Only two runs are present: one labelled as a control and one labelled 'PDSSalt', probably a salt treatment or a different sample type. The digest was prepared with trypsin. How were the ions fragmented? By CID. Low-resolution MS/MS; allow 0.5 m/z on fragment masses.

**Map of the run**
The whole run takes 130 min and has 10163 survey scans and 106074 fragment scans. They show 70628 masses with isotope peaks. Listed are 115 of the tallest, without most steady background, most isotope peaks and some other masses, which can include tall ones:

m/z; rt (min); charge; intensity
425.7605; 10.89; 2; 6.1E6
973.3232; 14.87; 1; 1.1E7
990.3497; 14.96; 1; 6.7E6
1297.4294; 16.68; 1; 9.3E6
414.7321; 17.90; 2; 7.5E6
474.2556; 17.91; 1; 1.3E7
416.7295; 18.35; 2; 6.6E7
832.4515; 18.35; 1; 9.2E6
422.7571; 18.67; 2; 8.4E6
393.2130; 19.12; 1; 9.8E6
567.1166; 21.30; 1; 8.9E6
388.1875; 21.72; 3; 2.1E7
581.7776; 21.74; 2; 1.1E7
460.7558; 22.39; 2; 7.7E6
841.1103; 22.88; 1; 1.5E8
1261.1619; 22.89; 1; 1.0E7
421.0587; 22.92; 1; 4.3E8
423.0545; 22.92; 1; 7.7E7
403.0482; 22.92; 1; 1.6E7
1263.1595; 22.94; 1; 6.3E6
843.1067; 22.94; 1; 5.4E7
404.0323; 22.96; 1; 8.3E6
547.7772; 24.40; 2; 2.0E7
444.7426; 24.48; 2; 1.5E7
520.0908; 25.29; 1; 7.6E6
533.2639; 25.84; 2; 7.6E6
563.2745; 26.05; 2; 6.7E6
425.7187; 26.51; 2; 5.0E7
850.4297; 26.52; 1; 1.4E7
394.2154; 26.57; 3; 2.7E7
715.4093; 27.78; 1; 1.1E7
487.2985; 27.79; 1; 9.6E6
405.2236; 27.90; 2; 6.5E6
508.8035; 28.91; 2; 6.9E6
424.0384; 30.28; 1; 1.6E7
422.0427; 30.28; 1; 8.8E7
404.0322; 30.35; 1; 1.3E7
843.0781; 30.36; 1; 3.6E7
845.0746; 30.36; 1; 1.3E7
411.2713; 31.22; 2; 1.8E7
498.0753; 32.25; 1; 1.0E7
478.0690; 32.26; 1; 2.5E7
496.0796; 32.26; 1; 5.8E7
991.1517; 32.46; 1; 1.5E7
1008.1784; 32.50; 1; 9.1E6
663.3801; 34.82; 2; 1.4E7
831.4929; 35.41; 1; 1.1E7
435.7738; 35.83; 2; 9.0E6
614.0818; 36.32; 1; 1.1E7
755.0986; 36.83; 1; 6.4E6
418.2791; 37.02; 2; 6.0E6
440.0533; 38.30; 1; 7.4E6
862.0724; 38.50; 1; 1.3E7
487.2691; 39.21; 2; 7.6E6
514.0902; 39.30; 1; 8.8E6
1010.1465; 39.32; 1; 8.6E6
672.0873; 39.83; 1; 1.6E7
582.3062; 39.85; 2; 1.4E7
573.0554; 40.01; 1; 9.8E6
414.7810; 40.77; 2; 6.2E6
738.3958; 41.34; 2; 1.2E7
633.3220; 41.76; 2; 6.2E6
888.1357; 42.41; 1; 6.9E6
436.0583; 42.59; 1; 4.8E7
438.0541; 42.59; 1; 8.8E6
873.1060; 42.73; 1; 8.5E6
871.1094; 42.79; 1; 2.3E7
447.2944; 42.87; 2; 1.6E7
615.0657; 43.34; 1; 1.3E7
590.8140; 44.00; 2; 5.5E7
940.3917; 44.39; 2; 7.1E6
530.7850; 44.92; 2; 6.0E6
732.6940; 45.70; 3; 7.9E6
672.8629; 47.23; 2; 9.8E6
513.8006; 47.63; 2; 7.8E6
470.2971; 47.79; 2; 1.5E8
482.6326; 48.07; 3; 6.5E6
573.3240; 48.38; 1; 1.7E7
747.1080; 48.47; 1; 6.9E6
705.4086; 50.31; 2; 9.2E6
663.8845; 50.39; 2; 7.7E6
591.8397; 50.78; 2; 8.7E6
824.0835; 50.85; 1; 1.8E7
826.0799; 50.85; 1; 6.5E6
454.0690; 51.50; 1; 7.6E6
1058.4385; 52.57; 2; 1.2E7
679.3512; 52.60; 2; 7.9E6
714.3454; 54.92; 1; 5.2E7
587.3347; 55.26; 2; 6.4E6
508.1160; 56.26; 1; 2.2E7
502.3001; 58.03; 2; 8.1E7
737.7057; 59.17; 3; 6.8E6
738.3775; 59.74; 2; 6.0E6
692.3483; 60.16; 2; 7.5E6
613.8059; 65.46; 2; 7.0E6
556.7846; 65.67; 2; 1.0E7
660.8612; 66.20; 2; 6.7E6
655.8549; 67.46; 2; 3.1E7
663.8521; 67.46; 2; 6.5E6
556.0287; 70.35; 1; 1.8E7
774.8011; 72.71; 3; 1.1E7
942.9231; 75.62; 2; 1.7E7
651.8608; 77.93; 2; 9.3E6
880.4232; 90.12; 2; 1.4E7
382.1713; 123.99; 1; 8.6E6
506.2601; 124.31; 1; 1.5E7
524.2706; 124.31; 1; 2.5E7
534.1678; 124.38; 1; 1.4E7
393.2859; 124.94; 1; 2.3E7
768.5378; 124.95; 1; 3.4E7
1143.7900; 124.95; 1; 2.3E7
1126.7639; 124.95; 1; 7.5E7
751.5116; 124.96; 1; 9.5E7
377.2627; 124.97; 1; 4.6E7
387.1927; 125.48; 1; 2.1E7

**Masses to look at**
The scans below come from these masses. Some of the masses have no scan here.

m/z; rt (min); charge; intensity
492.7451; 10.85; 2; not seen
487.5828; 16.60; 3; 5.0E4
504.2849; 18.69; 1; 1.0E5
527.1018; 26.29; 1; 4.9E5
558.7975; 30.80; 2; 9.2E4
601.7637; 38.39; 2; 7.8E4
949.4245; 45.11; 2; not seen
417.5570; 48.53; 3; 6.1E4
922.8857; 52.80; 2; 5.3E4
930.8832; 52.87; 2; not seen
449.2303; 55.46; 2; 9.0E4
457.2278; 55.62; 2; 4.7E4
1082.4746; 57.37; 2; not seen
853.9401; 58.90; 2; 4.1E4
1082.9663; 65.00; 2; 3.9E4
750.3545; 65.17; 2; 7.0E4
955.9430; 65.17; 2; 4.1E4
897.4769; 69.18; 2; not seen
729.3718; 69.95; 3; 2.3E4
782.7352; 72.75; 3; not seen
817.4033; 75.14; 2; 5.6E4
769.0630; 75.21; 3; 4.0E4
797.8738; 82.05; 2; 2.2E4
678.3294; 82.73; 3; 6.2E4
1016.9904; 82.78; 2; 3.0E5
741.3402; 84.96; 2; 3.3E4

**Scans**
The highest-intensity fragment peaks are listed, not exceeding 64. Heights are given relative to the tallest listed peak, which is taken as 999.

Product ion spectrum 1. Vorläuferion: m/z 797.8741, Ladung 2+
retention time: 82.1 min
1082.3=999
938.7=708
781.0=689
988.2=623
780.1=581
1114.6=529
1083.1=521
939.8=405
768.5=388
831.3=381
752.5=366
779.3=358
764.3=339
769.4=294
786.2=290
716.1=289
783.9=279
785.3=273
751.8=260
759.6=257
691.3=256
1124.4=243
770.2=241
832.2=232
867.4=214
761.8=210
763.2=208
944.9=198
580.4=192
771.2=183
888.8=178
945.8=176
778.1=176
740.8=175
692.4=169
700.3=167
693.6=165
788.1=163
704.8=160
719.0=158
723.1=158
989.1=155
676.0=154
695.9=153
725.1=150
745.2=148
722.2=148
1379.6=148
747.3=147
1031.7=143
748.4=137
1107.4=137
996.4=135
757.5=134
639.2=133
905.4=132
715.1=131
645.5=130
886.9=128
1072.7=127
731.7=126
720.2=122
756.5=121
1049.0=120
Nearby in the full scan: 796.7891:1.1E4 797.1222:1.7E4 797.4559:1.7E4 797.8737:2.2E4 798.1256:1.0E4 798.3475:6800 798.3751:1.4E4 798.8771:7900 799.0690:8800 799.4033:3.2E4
ID: DELLQEVEEFGMR
Est. probability: 90%
Runners-up: none in contention
Annotation: 639.2 y5; 676.0 y11++; 768.5 y6; 867.4 y7; 996.4 y8; 1124.4 y9

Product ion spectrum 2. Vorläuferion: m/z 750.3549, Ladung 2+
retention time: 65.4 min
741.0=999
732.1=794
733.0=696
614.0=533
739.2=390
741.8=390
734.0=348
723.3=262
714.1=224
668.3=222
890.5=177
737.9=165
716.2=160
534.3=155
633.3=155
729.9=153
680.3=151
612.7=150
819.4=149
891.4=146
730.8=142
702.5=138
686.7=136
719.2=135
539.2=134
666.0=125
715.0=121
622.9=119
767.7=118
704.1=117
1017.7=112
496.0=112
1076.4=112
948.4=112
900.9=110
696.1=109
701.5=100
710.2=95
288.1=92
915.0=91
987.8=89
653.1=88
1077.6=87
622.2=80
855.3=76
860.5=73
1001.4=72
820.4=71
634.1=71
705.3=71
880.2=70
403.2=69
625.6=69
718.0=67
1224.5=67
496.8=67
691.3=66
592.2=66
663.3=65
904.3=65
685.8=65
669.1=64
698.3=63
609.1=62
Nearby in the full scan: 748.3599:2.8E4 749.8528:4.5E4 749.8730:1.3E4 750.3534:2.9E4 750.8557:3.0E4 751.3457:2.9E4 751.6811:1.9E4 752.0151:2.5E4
ID: QFFGEAGEVMDIR at M+1
Est. probability: 99%
Runners-up: none in contention
Annotation: 288.1 y2; 403.2 y3; 534.3 y4; 592.2 b5-NH3; 609.1 b5; 633.3 y5; 634.1 y5 13C; 663.3 b6-NH3; 680.3 b6; 685.8 y12++; 719.2 b7-H2O; 741.0 precursor-H2O++; 819.4 y7; 820.4 y7 13C; 890.5 y8; 948.4 b9-NH3; 1001.4 y9-H2O; 1076.4 y10; 1077.6 y10 13C

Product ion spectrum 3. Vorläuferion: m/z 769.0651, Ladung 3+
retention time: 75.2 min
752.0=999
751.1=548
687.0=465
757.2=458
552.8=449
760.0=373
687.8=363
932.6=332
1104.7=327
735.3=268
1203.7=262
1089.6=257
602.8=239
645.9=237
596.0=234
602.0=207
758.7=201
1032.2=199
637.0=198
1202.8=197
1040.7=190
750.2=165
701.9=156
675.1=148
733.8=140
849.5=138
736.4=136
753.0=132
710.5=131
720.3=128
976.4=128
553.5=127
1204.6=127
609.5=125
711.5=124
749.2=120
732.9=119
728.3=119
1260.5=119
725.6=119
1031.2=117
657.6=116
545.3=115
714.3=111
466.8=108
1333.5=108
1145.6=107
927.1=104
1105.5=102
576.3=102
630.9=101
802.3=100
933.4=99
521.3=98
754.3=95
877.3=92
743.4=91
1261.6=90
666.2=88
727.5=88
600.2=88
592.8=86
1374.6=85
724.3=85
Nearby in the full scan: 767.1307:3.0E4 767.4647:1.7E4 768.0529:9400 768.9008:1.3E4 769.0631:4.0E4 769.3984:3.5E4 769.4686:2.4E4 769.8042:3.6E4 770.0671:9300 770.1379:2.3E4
ID: LMTSELSGNVIDIC(cam)PVGALTSK
Est. probability: 70%
Runners-up: none in contention
Annotation: 576.3 y6; 630.9 b12++; 637.0 y12++; 675.1 y7 or b6; 687.0 y13++ or b13++; 754.3 y8-H2O; 932.6 y9; 933.4 y9 13C; 1031.2 y20++; 1032.2 b10; 1145.6 b11; 1260.5 b12; 1261.6 b12 13C

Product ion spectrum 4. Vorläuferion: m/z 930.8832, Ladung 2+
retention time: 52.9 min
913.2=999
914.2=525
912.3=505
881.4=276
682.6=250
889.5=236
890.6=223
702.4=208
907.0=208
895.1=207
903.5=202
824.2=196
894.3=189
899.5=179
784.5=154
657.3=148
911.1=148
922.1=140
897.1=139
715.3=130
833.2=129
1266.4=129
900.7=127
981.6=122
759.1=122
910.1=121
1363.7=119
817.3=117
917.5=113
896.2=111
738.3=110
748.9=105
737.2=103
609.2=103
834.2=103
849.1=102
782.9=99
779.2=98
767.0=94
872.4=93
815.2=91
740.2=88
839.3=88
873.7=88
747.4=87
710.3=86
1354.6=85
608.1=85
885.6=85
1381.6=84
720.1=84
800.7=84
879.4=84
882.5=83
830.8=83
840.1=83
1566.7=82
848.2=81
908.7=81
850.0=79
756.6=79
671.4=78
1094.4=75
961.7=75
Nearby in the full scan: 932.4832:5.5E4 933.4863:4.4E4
ID: FM(ox)NADGDIDEEGQEFK
Est. probability: 90%
Runners-up: none in contention
Annotation: 608.1 y5; 737.2 y6; 922.1 precursor-H2O++; 1094.4 y9; 1266.4 y11; 1381.6 y12; 1566.7 y14

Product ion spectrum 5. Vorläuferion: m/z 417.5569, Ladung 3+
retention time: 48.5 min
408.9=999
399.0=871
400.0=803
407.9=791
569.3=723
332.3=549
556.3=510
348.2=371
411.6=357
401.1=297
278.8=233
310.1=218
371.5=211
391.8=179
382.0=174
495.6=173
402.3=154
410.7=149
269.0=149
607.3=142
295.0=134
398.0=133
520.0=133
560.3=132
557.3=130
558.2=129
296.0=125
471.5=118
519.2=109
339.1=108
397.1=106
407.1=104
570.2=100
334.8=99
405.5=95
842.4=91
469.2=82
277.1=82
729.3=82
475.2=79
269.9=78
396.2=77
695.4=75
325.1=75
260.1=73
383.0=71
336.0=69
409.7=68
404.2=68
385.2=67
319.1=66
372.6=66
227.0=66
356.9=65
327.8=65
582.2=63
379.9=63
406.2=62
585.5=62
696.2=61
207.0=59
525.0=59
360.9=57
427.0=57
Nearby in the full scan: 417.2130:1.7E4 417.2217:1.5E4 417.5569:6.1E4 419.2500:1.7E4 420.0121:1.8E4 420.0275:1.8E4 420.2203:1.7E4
ID: LFHAPEFVYK
Est. probability: 99%
Runners-up: none in contention
Annotation: 278.8 y4++; 310.1 y2; 339.1 b6-H2O++; 348.2 b6++; 391.8 y6++; 398.0 b3; 408.9 y3; 409.7 y3 13C; 411.6 precursor-H2O+++; 469.2 b4; 471.5 b8++; 495.6 y8++; 556.3 y4; 557.3 y4 13C; 569.3 y9++; 695.4 b6; 842.4 b7

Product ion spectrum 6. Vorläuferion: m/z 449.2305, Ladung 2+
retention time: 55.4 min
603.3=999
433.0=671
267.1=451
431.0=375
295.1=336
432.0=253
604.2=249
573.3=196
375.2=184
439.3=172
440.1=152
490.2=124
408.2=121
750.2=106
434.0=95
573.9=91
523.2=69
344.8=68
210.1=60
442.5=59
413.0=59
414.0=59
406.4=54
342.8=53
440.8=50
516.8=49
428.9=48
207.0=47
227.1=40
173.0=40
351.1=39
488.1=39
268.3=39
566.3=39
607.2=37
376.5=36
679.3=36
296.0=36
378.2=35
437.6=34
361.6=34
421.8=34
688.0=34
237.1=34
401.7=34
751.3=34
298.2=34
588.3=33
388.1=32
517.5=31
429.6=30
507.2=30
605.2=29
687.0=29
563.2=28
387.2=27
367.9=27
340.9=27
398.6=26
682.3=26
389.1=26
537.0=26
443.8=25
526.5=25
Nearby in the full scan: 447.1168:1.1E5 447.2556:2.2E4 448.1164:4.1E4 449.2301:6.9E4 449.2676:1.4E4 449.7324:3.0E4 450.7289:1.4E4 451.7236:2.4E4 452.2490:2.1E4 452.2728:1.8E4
ID: FFIDPMK
Est. probability: 98%
Runners-up: none in contention
Annotation: 267.1 a2; 295.1 b2; 375.2 y3; 408.2 b3; 490.2 y4; 523.2 b4; 603.3 y5; 604.2 y5 13C; 750.2 y6

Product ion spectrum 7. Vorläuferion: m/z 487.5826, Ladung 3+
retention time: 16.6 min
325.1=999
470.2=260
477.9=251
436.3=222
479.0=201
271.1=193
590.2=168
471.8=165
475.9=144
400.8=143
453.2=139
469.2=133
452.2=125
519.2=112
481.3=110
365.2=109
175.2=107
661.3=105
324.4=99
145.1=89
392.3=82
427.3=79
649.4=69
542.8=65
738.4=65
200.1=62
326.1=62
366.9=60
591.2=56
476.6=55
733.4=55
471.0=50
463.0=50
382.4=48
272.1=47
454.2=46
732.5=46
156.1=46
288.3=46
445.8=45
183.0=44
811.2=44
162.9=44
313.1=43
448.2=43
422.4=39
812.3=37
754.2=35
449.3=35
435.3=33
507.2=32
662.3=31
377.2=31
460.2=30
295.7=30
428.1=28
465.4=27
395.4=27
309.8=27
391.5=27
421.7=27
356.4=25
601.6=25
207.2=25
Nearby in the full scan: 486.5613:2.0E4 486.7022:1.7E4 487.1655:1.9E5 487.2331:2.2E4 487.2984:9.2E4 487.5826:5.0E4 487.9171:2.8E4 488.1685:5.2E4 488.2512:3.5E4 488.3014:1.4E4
ID: NKETAGQAAAAATEK
Est. probability: 99%
Runners-up: none in contention
Annotation: 365.2 b7++; 377.2 y3; 400.8 b8++; 436.3 b9++; 448.2 y4; 471.8 b10++; 507.2 b11++; 519.2 y5; 542.8 b12++; 590.2 y6; 591.2 y6 13C; 661.3 y7; 662.3 y7 13C

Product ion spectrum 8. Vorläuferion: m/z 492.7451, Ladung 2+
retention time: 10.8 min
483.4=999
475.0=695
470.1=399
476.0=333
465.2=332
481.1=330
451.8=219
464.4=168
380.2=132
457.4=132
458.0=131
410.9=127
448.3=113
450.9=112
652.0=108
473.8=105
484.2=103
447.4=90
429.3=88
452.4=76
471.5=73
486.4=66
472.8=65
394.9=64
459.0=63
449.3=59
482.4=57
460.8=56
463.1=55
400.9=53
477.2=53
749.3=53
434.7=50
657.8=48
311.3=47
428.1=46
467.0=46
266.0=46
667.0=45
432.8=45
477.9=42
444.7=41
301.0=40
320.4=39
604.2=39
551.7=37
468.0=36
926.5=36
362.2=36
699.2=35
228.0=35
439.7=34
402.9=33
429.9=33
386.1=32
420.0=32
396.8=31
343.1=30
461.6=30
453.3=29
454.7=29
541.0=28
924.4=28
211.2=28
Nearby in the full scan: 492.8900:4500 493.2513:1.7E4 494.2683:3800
ID: unknown

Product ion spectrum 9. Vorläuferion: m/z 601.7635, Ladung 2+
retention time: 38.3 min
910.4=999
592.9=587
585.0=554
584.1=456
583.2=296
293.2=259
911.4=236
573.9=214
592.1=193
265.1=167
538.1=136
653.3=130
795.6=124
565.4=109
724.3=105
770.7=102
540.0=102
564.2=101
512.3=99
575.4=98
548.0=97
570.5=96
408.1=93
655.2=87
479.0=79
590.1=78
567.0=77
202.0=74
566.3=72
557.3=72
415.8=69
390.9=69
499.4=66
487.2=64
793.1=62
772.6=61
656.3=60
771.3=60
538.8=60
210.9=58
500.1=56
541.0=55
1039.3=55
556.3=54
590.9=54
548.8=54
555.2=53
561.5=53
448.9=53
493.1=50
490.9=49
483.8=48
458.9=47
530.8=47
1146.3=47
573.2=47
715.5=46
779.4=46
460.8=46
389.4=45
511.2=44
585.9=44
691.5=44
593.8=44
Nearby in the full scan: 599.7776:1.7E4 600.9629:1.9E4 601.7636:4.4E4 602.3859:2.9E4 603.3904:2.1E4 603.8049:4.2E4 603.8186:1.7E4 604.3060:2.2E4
ID: YEDAADLYDK
Est. probability: 99%
Runners-up: none in contention
Annotation: 265.1 a2; 293.2 b2; 408.1 b3; 592.9 precursor-H2O++; 653.3 y5; 724.3 y6; 795.6 y7; 910.4 y8; 911.4 y8 13C

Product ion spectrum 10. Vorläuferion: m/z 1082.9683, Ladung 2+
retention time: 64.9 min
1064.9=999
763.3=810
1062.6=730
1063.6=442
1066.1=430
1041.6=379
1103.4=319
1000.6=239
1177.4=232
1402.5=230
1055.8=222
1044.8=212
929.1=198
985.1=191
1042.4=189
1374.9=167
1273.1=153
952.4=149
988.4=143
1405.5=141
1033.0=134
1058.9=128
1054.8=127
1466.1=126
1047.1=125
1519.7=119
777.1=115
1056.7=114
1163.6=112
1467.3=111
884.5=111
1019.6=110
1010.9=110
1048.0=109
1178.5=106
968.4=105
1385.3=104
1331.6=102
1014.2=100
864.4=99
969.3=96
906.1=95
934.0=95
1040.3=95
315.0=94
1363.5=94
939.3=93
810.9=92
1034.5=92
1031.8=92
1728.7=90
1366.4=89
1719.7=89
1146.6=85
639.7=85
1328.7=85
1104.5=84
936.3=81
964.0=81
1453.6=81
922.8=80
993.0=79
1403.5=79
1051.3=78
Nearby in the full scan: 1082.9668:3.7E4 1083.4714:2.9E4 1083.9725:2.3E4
ID: N(deam)GDGTSLNDLDPTTPDNFDR
Est. probability: 85%
Runners-up: none in contention
Annotation: 763.3 y6; 864.4 y7; 939.3 y17++; 988.4 b10; 1062.6 y9; 1063.6 y9 13C; 1103.4 b11; 1104.5 b11 13C; 1177.4 y10; 1178.5 y10 13C; 1402.5 b14; 1403.5 b14 13C; 1405.5 y12; 1519.7 y13; 1719.7 y15; 1728.7 b17

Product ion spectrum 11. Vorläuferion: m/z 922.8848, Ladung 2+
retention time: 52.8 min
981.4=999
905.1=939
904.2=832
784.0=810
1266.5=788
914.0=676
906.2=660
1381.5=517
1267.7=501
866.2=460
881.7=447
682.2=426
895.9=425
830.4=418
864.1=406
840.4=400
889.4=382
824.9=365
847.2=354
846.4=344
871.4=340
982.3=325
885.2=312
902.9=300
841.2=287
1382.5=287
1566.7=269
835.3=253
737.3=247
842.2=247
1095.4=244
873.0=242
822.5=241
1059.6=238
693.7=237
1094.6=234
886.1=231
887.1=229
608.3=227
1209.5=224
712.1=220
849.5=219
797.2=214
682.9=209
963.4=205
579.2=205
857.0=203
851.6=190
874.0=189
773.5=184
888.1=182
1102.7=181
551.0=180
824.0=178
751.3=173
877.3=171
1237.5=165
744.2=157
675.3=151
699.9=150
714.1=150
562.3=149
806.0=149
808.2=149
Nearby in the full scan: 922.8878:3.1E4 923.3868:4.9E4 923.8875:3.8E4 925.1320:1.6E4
Relative to scan 4, this peptide measures about 16.00 Da lighter. Recurring here: scan 4's y5, y6, y9, y11, y12 and y14.
ID: FMNADGDIDEEGQEFK
Est. probability: 99%
Runners-up: none in contention
Annotation: 562.3 b5-NH3; 579.2 b5; 608.3 y5; 737.3 y6; 751.3 b7; 784.0 y14++; 849.5 y15++; 866.2 y7; 914.0 precursor-H2O++; 963.4 y8-H2O; 981.4 y8; 982.3 y8 13C; 1094.6 y9; 1209.5 y10; 1237.5 b11; 1266.5 y11; 1267.7 y11 13C; 1381.5 y12; 1382.5 y12 13C; 1566.7 y14

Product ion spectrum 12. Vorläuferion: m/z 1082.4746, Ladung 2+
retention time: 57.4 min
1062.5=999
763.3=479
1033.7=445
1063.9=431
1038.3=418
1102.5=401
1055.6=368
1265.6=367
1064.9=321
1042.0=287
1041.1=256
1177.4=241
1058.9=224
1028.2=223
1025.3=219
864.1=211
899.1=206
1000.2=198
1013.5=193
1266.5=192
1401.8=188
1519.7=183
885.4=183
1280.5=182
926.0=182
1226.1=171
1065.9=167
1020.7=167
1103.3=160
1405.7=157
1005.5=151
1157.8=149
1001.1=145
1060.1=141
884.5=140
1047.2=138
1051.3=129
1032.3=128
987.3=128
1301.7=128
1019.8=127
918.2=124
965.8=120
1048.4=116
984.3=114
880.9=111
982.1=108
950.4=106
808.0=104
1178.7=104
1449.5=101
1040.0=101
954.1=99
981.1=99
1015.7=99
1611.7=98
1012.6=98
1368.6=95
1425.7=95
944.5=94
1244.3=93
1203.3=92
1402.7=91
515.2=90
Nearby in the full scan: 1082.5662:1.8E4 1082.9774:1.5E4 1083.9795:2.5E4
Relative to scan 10, this peptide measures about 0.99 Da lighter. Recurring here: that scan's y6, y9, y10, y12 and y13.
ID: NGDGTSLNDLDPTTPDNFDR
Est. probability: 90%
Runners-up: none in contention
Annotation: 515.2 b6-NH3; 763.3 y6; 987.3 b10; 1062.5 y9; 1102.5 b11; 1103.3 b11 13C; 1177.4 y10; 1405.7 y12; 1519.7 y13

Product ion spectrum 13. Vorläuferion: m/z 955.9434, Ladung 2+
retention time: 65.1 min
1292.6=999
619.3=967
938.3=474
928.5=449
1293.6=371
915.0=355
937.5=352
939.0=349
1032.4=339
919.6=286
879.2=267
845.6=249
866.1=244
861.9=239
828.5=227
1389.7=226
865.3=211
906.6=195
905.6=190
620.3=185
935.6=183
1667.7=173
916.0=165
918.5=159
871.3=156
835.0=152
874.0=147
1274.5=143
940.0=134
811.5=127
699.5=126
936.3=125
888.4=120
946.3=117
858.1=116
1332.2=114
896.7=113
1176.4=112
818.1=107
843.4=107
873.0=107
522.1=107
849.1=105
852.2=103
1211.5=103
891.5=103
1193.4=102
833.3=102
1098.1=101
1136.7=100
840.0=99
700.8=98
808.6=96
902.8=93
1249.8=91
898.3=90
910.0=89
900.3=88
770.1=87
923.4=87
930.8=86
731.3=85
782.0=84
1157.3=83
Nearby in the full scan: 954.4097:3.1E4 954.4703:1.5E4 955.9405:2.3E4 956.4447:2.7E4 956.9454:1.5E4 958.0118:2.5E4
ID: DYGGEPFIGGEAVPYDPK
Est. probability: 99%
Runners-up: none in contention
Annotation: 522.1 b5 or y4; 619.3 y5 or b6; 879.2 b8; 918.5 y8; 936.3 b9; 1032.4 y10; 1193.4 b12; 1274.5 b13-H2O; 1292.6 y12 or b13; 1389.7 y13 or b14; 1667.7 b16

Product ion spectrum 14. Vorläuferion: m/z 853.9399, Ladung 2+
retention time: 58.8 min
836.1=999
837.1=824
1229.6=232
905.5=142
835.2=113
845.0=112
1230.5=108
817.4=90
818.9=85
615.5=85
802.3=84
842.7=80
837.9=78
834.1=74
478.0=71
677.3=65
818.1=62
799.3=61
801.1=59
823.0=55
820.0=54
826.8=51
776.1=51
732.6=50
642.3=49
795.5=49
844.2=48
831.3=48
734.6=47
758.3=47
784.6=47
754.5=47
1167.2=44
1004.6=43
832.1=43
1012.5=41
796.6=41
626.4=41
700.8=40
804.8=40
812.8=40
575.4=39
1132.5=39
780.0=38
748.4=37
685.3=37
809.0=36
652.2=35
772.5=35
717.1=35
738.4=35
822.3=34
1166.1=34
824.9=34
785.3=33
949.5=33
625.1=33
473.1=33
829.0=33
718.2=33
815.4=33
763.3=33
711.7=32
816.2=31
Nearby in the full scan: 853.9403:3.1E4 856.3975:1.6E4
ID: GGVYTPGAVFGPTDLQK
Est. probability: 90%
Runners-up: none in contention
Annotation: 615.5 y12++; 685.3 b8-H2O; 758.3 y7; 802.3 b9; 845.0 precursor-H2O++; 905.5 y8; 949.5 b10; 1004.6 y9; 1132.5 y11; 1229.6 y12; 1230.5 y12 13C

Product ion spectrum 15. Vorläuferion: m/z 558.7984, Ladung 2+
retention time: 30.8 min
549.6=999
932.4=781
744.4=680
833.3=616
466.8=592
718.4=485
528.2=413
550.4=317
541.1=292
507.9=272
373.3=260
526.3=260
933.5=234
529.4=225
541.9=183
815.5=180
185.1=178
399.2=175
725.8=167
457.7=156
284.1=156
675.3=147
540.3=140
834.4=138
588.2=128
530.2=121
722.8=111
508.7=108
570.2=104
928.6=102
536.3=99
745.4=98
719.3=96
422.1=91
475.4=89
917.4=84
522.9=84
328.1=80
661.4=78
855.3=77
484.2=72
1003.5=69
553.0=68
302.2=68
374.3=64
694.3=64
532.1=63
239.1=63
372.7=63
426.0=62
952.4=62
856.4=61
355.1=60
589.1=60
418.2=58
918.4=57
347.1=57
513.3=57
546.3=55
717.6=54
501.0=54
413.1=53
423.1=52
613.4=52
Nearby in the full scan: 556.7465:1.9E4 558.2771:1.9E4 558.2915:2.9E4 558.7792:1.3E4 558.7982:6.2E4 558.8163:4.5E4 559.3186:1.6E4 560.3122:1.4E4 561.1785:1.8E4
ID: IAVDGGEQSLK
Est. probability: 99%
Runners-up: none in contention
Annotation: 185.1 b2; 284.1 b3; 347.1 y3; 399.2 b4; 457.7 y9-H2O++; 466.8 y9++; 513.3 b6; 549.6 precursor-H2O++; 661.4 y6; 718.4 y7; 719.3 y7 13C; 833.3 y8; 834.4 y8 13C; 932.4 y9; 933.5 y9 13C; 952.4 b10-H2O; 1003.5 y10

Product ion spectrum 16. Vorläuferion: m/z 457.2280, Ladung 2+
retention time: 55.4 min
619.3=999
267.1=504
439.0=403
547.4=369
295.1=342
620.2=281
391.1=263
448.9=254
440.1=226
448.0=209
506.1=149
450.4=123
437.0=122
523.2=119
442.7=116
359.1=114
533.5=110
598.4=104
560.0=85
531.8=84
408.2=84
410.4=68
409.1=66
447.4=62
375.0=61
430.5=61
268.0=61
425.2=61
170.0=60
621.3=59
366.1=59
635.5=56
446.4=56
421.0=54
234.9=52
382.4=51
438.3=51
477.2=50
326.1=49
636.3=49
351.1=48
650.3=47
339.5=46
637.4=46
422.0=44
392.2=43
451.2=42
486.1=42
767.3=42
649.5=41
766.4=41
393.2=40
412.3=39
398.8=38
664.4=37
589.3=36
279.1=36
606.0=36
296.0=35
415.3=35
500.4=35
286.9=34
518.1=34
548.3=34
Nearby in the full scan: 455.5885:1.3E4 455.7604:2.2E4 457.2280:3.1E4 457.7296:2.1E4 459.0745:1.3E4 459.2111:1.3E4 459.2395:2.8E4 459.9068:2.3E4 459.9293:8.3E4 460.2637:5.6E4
Compared with scan 6, the neutral mass is about 16.00 Da heavier. Recurring here: scan 6's b2, b3 and b4. Moved by the same mass: scan 6's y3 to 391.1, y4 to 506.1, y5 to 619.3, y6 to 766.4.
ID: FFIDPM(ox)K
Est. probability: 90%
Runners-up: none in contention
Annotation: 267.1 a2; 295.1 b2; 391.1 y3; 392.2 y3 13C; 408.2 b3; 448.0 precursor-H2O++; 506.1 y4; 523.2 b4; 619.3 y5; 766.4 y6; 767.3 b6

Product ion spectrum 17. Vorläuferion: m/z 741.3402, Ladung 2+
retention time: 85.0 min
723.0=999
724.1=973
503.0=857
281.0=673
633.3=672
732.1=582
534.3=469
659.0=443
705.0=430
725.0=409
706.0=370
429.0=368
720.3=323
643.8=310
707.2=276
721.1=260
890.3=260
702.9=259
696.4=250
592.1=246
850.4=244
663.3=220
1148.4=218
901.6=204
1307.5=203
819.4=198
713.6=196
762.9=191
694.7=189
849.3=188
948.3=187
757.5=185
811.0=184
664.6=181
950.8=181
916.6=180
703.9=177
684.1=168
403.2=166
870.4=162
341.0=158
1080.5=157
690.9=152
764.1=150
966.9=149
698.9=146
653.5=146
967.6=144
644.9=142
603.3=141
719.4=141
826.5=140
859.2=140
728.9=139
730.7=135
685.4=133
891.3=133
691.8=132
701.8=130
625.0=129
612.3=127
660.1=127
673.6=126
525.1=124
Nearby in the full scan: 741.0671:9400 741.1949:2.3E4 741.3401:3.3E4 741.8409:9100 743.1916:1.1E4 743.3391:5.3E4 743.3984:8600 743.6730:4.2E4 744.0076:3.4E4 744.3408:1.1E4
ID: (pyro)-QFFGEAGEVMDIR
Est. probability: 95%
Runners-up: none in contention
Annotation: 403.2 y3; 534.3 y4; 592.1 b5; 612.3 y11++; 633.3 y5; 663.3 b6; 720.3 b7; 732.1 precursor-H2O++; 819.4 y7; 849.3 b8; 890.3 y8; 891.3 y8 13C; 948.3 b9; 1307.5 b12

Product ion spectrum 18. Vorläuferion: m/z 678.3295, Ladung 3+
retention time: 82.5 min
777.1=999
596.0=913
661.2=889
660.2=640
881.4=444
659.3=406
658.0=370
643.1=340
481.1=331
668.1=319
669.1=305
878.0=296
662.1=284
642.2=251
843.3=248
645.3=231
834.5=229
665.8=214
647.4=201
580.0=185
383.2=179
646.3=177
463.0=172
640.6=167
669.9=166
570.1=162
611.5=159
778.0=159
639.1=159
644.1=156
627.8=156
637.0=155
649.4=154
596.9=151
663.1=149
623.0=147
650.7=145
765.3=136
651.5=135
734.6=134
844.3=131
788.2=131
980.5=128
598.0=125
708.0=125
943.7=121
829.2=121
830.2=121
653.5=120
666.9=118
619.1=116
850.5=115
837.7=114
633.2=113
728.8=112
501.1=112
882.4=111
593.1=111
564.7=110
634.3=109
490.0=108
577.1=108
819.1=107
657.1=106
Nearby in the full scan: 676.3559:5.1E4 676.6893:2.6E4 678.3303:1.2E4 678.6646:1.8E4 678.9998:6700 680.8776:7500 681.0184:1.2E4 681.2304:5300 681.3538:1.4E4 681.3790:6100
ID: DYSDPPPAPIVDFEELTK
Est. probability: 99%
Runners-up: none in contention
Annotation: 481.1 b4; 596.0 y10++; 708.0 b13++; 777.1 y14++; 834.5 y15++; 843.3 b8; 844.3 b8 13C; 878.0 y16++; 881.4 y7; 882.4 y7 13C; 980.5 y8

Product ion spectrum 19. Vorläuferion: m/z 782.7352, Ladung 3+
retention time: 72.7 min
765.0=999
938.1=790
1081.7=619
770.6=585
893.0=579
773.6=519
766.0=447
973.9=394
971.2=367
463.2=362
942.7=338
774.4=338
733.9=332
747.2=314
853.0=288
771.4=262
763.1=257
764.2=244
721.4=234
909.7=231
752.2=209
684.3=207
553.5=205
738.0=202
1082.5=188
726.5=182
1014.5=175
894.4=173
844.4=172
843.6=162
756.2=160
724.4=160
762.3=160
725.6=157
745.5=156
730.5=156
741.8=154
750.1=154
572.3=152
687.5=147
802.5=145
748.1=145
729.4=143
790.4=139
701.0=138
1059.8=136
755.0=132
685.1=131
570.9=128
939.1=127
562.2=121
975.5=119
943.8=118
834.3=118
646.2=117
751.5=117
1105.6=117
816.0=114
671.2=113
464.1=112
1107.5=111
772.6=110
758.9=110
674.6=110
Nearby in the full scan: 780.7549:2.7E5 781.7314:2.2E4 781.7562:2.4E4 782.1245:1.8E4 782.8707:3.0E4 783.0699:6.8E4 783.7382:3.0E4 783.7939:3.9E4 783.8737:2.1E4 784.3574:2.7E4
ID: ALSEAGLTTESLHFVEVVGSGSR
Est. probability: 99%
Runners-up: none in contention
Annotation: 463.2 y5; 464.1 y5 13C; 562.2 y6; 687.5 y13++; 729.4 b14++; 752.2 y14++; 790.4 y8; 802.5 y15++; 843.6 b16++; 844.4 b9; 853.0 y16++; 893.0 b17++; 909.7 y17++; 938.1 y18++; 942.7 b18++; 971.2 b19++; 973.9 y19++; 1014.5 b20++; 1081.7 y21++

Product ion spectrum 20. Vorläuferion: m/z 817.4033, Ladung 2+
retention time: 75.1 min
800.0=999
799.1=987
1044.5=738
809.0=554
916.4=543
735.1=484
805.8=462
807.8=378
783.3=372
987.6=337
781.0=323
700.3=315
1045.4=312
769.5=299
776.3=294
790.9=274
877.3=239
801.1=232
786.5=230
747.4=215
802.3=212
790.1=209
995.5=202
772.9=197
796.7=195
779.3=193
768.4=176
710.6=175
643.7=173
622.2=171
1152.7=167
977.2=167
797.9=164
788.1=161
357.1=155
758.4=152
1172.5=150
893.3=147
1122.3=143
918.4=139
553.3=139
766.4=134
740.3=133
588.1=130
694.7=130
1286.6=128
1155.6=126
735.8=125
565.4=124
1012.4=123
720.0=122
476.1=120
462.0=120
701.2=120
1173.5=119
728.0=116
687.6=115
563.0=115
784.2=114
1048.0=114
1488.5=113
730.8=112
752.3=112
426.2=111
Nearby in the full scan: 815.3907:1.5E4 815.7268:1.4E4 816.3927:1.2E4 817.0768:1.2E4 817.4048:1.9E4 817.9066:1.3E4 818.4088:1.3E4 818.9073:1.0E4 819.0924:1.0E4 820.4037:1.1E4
ID: FSLNQGAFFEQFAK
Est. probability: 99%
Runners-up: none in contention
Annotation: 622.2 y5; 700.3 y12++ or b7-H2O; 735.1 y13-H2O++; 752.3 y6-NH3; 769.5 y6; 916.4 y7; 987.6 y8; 995.5 b9-NH3; 1012.4 b9; 1044.5 y9; 1045.4 y9 13C; 1155.6 y10-NH3; 1172.5 y10; 1173.5 y10 13C; 1286.6 y11

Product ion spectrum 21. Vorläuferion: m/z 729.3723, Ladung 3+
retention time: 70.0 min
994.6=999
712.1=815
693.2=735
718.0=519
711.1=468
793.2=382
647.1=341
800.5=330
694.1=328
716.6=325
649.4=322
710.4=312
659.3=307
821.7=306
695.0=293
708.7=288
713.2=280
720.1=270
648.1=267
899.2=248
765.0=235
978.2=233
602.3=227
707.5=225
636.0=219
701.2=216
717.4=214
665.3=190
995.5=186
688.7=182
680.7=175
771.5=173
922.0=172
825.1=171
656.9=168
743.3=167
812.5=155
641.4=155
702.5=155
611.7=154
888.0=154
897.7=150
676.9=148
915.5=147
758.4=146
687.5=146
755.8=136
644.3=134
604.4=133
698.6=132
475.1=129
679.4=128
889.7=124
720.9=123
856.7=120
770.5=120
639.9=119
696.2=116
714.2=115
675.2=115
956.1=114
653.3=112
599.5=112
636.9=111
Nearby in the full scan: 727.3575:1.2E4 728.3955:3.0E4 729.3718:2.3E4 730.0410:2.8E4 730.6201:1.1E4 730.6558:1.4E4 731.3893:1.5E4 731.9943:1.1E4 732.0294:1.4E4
ID: INFGLNQQPDC(cam)VVILNADR
Est. probability: 90%
Runners-up: none in contention
Annotation: 475.1 y4; 644.3 b11++; 659.3 b6; 701.2 y6; 743.3 b13++; 800.5 y7; 821.7 y14++; 856.7 b15++; 915.5 b8

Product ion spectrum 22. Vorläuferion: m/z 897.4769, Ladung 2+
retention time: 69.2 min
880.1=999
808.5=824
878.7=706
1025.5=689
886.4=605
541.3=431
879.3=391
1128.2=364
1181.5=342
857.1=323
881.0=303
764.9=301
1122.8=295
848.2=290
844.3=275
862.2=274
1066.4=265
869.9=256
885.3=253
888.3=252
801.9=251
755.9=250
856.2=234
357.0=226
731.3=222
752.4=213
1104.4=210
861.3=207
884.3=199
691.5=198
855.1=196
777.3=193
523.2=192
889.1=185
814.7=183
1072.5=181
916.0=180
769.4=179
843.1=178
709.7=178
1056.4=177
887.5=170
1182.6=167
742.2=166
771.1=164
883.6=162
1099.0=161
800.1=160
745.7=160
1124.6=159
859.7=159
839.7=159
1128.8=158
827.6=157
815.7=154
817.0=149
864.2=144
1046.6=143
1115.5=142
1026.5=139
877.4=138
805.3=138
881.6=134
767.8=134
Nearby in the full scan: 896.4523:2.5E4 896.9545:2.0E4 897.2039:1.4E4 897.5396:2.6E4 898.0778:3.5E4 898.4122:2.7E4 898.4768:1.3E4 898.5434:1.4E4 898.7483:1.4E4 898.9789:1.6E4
ID: ALVNSQGVFTSDMALIK
Est. probability: 99%
Runners-up: none in contention
Annotation: 752.4 b8-NH3; 755.9 y14++; 769.4 b8; 777.3 y7; 862.2 y16++; 878.7 y8; 1025.5 y9; 1026.5 y9 13C; 1104.4 b11; 1124.6 y10; 1181.5 y11; 1182.6 y11 13C

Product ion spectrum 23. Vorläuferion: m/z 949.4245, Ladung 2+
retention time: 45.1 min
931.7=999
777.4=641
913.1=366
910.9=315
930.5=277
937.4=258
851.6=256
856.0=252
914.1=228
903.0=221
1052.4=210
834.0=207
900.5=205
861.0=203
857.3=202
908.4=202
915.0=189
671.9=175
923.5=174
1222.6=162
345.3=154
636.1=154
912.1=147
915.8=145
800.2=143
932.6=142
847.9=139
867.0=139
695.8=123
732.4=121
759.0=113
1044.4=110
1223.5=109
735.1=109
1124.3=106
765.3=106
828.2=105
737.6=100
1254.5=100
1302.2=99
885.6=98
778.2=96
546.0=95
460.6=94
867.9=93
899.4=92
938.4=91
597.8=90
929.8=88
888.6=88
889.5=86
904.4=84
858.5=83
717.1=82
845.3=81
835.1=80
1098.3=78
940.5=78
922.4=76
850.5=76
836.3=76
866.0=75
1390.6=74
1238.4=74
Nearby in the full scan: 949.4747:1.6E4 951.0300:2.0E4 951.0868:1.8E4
ID: LATSSTDGLDTAEDSMQR
Est. probability: 90%
Runners-up: none in contention
Annotation: 345.3 a4; 636.1 y5; 765.3 y6; 857.3 y16++; 937.4 y8; 938.4 y8 13C; 940.5 precursor-H2O++; 1044.4 b11-H2O; 1052.4 y9; 1222.6 y11; 1223.5 y11 13C

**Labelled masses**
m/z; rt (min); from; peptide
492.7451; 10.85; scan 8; unlabelled
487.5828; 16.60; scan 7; NKETAGQAAAAATEK
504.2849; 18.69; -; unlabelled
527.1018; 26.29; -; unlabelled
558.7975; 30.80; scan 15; IAVDGGEQSLK
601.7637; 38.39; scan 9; YEDAADLYDK
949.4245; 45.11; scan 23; LATSSTDGLDTAEDSMQR
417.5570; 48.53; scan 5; LFHAPEFVYK
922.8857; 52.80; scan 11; FMNADGDIDEEGQEFK
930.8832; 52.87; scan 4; FM(ox)NADGDIDEEGQEFK
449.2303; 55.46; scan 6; FFIDPMK
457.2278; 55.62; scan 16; FFIDPM(ox)K
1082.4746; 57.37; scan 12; NGDGTSLNDLDPTTPDNFDR
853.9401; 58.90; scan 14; GGVYTPGAVFGPTDLQK
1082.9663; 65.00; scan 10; N(deam)GDGTSLNDLDPTTPDNFDR
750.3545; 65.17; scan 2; QFFGEAGEVMDIR at M+1
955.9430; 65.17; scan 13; DYGGEPFIGGEAVPYDPK
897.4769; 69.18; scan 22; ALVNSQGVFTSDMALIK
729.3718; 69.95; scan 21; INFGLNQQPDC(cam)VVILNADR
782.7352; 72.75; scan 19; ALSEAGLTTESLHFVEVVGSGSR
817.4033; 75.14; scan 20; FSLNQGAFFEQFAK
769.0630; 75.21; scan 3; LMTSELSGNVIDIC(cam)PVGALTSK (uncertain)
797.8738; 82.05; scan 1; DELLQEVEEFGMR
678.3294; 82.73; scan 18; DYSDPPPAPIVDFEELTK
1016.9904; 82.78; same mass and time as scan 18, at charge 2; DYSDPPPAPIVDFEELTK
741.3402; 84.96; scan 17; (pyro)-QFFGEAGEVMDIR